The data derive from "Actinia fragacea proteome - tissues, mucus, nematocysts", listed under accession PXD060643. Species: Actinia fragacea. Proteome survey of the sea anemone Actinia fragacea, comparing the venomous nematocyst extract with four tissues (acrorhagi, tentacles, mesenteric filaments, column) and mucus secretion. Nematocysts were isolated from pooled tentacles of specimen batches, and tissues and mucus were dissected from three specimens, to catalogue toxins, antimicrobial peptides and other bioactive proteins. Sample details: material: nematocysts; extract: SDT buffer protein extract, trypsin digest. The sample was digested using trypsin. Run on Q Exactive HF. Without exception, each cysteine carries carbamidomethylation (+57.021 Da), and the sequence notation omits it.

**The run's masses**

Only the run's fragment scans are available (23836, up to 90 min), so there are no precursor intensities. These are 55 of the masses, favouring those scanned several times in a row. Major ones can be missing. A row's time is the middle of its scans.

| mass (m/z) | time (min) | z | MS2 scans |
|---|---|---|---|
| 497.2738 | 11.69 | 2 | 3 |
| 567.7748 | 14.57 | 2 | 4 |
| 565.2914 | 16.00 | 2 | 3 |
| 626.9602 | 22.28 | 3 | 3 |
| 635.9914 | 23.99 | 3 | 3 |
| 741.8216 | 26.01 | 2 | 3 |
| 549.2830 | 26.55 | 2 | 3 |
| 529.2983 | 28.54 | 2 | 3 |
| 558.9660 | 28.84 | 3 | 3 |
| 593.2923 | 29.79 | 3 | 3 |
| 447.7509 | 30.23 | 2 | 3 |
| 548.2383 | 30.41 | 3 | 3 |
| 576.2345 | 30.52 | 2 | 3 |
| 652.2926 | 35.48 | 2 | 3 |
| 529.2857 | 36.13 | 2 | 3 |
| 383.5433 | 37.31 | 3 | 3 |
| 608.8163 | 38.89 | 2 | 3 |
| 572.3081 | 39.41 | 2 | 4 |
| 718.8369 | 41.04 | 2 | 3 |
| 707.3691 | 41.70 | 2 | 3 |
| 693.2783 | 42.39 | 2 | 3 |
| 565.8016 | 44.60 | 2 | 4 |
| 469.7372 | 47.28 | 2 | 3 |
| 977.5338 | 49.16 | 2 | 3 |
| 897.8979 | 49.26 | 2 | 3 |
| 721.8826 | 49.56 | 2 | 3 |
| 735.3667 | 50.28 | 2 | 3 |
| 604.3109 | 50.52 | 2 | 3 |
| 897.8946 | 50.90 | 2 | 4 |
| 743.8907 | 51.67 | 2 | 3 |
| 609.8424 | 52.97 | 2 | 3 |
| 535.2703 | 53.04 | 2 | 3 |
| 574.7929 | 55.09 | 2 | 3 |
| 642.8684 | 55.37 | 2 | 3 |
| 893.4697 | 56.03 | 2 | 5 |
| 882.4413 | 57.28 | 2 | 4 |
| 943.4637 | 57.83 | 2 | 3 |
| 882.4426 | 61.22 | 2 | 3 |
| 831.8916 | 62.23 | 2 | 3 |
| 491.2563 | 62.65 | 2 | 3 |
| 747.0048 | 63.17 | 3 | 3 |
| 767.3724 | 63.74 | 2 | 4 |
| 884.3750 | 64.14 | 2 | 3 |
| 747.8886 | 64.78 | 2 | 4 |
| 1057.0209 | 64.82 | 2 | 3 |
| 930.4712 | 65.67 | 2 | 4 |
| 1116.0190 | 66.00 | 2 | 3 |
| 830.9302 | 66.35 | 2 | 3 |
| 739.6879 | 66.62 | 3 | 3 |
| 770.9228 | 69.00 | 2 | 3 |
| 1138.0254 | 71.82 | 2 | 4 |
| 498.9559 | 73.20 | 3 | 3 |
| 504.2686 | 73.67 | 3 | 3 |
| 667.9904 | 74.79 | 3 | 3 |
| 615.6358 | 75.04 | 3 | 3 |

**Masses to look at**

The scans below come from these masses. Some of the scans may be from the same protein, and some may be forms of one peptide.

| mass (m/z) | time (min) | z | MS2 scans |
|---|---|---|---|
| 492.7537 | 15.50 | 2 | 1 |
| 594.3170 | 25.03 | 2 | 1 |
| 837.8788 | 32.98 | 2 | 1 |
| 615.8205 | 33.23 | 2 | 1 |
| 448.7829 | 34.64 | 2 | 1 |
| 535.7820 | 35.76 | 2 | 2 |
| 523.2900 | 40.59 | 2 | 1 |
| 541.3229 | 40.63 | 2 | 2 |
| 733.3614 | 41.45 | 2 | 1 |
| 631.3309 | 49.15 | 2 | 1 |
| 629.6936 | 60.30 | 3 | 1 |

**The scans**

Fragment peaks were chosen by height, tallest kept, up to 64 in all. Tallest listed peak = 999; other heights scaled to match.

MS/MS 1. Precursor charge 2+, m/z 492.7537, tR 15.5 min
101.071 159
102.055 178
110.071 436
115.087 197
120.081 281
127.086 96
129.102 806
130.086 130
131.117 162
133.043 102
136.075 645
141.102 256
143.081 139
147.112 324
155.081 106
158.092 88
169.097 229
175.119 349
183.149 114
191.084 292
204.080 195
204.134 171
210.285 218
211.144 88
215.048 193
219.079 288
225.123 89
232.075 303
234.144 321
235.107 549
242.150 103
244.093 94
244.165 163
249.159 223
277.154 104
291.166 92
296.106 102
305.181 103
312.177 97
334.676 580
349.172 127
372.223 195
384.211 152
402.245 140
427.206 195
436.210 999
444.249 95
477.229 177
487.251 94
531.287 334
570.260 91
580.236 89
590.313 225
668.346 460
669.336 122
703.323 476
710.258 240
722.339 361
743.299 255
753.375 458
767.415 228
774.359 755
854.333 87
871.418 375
Hits:
* IPATDDAGPK	99%
Peak annotations:
ion	m/z
y1	147.112
y2	244.165
y4	372.223
y5	487.251
y7	703.323
y8	774.359
y9	871.418
y9^2+	436.210
b2	211.144
y1-H2O	129.102
y1-NH3	130.086
y9-H2O^2+	427.206
a2	183.149
internal DAG	244.093

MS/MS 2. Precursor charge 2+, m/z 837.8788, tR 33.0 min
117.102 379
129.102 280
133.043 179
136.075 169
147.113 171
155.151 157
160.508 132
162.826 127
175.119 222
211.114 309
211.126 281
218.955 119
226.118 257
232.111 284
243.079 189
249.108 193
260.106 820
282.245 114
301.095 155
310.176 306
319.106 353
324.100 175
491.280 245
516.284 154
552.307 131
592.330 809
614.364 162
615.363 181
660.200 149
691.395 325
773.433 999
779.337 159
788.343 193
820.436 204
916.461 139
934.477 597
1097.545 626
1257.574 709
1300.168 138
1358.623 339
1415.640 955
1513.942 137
Hits:
* VCGTCYNEVTSGSIK	99%
Peak annotations:
ion	m/z
y1	147.113
y5	491.280
y6	592.330
y7	691.395
y8	820.436
y9	934.477
y10	1097.545
y11	1257.574
y12	1358.623
y13	1415.640
y14^2+	788.343
b2	260.106
y1-H2O	129.102
y9-H2O	916.461
y14-H2O^2+	779.337
a2	232.111
internal CGT-H2O	301.095
internal CGT	319.106
internal CY	324.100
immonium C(cam)	133.043
immonium Y	136.075

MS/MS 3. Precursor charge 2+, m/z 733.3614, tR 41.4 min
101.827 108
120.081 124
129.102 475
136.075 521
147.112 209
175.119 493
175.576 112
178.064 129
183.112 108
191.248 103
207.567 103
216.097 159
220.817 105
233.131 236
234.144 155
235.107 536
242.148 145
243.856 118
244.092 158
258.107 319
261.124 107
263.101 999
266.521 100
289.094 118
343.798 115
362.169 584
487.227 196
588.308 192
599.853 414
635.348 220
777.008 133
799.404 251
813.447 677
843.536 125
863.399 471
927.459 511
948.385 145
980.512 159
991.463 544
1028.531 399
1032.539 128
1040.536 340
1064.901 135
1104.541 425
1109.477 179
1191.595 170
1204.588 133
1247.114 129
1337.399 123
Hits:
* DFVIQQM(+15.99)NEAVR	99%
Peak annotations:
ion	m/z
y1	175.119
y5	588.308
y7	863.399
y8	991.463
y9	1104.541
b2	263.101
b3	362.169
y7-CH4SO	799.404
y8-CH4SO	927.459
y8-H2O^2+	487.227
y9-CH4SO	1040.536
a2	235.107
immonium F	120.081

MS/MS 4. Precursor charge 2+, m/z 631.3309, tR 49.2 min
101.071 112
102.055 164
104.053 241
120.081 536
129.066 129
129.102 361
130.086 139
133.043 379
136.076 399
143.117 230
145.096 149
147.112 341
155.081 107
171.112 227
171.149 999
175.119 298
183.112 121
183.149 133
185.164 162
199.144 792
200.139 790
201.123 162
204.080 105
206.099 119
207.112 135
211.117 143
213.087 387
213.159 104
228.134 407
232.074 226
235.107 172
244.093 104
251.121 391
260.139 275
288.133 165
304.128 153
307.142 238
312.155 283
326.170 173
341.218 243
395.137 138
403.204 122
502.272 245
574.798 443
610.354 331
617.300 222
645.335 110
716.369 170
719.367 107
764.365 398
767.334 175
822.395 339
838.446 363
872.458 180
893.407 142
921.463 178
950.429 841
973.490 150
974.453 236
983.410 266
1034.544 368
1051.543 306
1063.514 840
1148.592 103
Hits:
* VVLGEFDVNNR	99%
Peak annotations:
ion	m/z
y1	175.119
y3	403.204
y4	502.272
y5	617.300
y6	764.365
y7	893.407
y8	950.429
y9	1063.514
b2	199.144
b9	973.490
a2	171.149
immonium E	102.055
immonium F	120.081

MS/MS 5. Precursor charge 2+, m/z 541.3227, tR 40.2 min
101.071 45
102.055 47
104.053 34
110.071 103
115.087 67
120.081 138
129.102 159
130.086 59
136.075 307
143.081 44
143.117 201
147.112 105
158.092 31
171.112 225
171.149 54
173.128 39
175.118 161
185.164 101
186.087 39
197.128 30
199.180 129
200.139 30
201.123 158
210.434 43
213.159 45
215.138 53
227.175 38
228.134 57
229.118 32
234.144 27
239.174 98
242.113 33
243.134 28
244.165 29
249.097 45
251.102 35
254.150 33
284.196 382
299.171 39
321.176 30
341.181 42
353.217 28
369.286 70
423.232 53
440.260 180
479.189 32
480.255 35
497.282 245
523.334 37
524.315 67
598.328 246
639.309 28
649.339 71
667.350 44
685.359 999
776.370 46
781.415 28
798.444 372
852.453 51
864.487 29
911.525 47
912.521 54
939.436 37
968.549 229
Hits:
* IGLISTGPPAR	99%
Peak annotations:
ion	m/z
y1	175.118
y4	440.260
y5	497.282
y6	598.328
y7	685.359
y8	798.444
y9	911.525
y10	968.549
b2	171.112
b3	284.196
y1-NH3	158.092
y4-NH3	423.232
y5-NH3	480.255
y7-H2O	667.350
y8-NH3	781.415
a2	143.117
internal IS-CO	173.128
internal LI-CO	199.180
internal IS	201.123
internal LI	227.175
y9 iso1	912.521

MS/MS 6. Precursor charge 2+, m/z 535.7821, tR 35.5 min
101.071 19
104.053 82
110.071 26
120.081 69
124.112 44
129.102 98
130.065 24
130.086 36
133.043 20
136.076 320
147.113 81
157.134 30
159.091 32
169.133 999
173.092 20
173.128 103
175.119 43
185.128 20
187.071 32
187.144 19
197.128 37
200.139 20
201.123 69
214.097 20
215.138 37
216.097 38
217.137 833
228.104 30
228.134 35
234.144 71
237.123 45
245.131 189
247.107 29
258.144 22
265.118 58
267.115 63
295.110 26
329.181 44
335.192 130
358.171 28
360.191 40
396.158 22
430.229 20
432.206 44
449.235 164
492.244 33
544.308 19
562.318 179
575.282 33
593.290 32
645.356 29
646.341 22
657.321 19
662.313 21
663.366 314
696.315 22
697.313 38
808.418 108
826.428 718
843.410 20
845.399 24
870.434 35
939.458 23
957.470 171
Hits: unidentified

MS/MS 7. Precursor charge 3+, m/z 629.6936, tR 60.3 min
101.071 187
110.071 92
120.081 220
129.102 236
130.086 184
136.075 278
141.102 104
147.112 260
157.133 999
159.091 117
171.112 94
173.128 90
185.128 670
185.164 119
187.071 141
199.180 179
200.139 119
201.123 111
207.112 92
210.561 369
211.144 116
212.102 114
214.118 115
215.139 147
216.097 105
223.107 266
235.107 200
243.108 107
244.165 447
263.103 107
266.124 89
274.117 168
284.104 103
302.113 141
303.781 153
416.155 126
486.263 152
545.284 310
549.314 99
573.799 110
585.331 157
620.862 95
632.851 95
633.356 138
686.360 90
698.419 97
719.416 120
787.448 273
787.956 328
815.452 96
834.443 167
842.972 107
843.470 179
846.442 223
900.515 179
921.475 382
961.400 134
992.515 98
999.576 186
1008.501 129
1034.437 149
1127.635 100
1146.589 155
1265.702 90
Hits:
* ALEPLVHQVTTLVNQPK	99%
Peak annotations:
ion	m/z
y1	147.112
y2	244.165
y4	486.263
y5	585.331
y6	698.419
y8	900.515
y9	999.576
y10	1127.635
y11^2+	632.851
y14^2+	787.448
b2	185.128
y1-H2O	129.102
y1-NH3	130.086
y15-H2O^2+	842.972
y15-NH3^2+	843.470
a2	157.133
immonium Q	101.071
immonium H	110.071
y11^2+ iso1	633.356
y14^2+ iso1	787.956
Further peaks fit a co-eluting peptide: IGPASDGLNIFR (2+), giving b2 171.112, y4 549.314, y6 719.416, y7 834.443, y8 921.475, y9 992.515, y11 1146.589

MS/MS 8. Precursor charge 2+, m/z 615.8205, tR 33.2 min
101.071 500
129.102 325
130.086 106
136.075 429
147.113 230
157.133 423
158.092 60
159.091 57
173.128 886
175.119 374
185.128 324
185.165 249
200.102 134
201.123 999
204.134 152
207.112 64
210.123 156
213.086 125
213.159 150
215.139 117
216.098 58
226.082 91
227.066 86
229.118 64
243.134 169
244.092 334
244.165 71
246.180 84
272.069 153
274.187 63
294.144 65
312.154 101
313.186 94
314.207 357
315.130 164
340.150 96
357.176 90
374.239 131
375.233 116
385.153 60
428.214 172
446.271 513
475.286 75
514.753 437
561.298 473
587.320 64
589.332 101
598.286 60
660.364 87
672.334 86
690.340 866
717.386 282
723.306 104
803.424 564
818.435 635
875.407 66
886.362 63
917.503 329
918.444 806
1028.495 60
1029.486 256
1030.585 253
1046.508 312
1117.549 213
Hits:
* LAQDIEDATVR	99%
Peak annotations:
ion	m/z
y1	175.119
y2	274.187
y3	375.233
y4	446.271
y5	561.298
y6	690.340
y7	803.424
y8	918.444
y9	1046.508
y10	1117.549
b2	185.128
b3	313.186
b4	428.214
y1-NH3	158.092
y6-H2O	672.334
y9-H2O	1028.495
y9-NH3	1029.486
y9-H2O^2+	514.753
a2	157.133
internal TV-CO	173.128
internal AQ	200.102
internal TV	201.123
internal IE-CO	215.139
internal QD-CO	216.098
internal DI	229.118
internal IE	243.134
internal QD	244.092
internal AQD	315.130
internal QDI	357.176
immonium Q	101.071

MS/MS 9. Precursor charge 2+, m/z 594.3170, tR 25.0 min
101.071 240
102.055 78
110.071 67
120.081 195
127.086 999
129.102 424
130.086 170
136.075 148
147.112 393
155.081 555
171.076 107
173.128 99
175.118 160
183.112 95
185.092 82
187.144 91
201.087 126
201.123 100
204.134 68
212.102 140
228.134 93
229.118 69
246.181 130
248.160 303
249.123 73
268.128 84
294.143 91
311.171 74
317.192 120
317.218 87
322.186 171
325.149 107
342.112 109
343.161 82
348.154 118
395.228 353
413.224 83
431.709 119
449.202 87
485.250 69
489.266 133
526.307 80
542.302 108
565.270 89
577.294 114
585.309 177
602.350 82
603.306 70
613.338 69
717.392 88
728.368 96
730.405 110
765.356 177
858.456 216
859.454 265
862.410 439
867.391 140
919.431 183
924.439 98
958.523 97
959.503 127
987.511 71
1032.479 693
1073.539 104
Hits:
* QTVEQLNEVK	99%
Peak annotations:
ion	m/z
y1	147.112
y2	246.181
y4	489.266
y5	602.350
y6	730.405
y7	859.454
y8	958.523
y1-H2O	129.102
y1-NH3	130.086
b2-H2O	212.102
b3-H2O	311.171
b8-H2O	924.439
a1	101.071
precursor-H2O^2+	585.309
immonium E	102.055

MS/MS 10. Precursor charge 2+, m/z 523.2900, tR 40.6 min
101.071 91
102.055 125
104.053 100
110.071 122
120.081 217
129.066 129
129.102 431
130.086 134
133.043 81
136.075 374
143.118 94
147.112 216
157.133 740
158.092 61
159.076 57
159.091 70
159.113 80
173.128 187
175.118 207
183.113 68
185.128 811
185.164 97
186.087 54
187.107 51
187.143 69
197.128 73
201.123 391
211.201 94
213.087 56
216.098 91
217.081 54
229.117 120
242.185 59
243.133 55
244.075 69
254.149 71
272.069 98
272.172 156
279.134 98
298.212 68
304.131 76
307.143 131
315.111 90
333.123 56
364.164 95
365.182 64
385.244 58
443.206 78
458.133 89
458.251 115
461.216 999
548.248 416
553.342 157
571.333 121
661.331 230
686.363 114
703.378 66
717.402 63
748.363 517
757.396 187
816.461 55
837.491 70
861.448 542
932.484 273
Hits:
* IALSLSPGCK	99%
Peak annotations:
ion	m/z
y1	147.112
y2	307.143
y3	364.164
y4	461.216
y5	548.248
y6	661.331
y7	748.363
y8	861.448
y9	932.484
b2	185.128
b3	298.212
b4	385.244
y1-H2O	129.102
y1-NH3	130.086
y4-H2O	443.206
a2	157.133
internal LS-CO	173.128
internal LS-H2O	183.113
internal LS	201.123
internal PGC	315.111
immonium C(cam)	133.043

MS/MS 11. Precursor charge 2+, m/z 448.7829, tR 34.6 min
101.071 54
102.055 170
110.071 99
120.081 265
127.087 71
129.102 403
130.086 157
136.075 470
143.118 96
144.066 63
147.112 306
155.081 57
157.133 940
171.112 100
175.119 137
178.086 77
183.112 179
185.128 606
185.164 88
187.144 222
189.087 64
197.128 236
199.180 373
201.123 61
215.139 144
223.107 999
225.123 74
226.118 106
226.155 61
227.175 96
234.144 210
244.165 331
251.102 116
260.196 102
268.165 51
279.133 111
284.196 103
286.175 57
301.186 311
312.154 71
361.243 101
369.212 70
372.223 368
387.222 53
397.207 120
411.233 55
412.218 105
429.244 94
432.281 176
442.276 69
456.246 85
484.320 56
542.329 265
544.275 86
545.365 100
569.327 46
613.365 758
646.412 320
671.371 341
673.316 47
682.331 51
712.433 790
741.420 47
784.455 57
Hits:
* ALVALQGPK	99%
Peak annotations:
ion	m/z
y1	147.112
y2	244.165
y3	301.186
y4	429.244
y5	542.329
y6	613.365
y7	712.433
b2	185.128
b3	284.196
y1-H2O	129.102
y1-NH3	130.086
y2-H2O	226.155
y4-H2O	411.233
y4-NH3	412.218
a2	157.133
immonium Q	101.071

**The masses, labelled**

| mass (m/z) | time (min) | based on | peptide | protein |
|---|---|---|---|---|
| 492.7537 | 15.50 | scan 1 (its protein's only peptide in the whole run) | IPATDDAGPK | Protein kinase C (A0A6P8INK0) (rests on one peptide) |
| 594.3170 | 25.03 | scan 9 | QTVEQLNEVK | Early endosome antigen 1-like (A0A6P8IPU7) |
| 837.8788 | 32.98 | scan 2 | VCGTCYNEVTSGSIK | Early endosome antigen 1-like (A0A6P8IPU7) |
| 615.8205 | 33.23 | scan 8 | LAQDIEDATVR | Catenin alpha-2-like (A0A6P8IB19) |
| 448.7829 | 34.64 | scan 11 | ALVALQGPK | Aminomethyltransferase (A0A6P8IHP3) |
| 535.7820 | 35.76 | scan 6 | unknown | - |
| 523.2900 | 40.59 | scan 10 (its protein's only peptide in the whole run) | IALSLSPGCK | Myeloid differentiation primary response protein MyD88-like (A0A6P8HLB3) (rests on one peptide) |
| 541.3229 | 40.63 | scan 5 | IGLISTGPPAR | Aminomethyltransferase (A0A6P8IHP3) |
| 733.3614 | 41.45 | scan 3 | DFVIQQM(+15.99)NEAVR | Catenin alpha-2-like (A0A6P8IB19) |
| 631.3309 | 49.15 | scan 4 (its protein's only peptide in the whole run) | VVLGEFDVNNR | A disintegrin and metalloproteinase with thrombospondin motifs adt-1-like isoform X1 (A0A6P8I650) (rests on one peptide) |
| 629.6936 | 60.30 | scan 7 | ALEPLVHQVTTLVNQPK | Catenin alpha-2-like (A0A6P8IB19) |

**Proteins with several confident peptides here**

- Scans 2 and 9: 2 peptides of Early endosome antigen 1-like (LOC116303071, A0A6P8IPU7, Actinia tenebrosa). These scans cover residues 78-87 and 408-422 of its 433 residues.
- Scans 3, 7 and 8: 3 peptides of Catenin alpha-2-like (LOC116299831, A0A6P8IB19, Actinia tenebrosa). These scans cover residues 36-52, 67-77 and 248-259 of its 1272 residues.
- Scans 5 and 11: 2 peptides of Aminomethyltransferase (LOC116301410, A0A6P8IHP3, Actinia tenebrosa). These scans cover residues 181-189 and 326-336 of its 408 residues.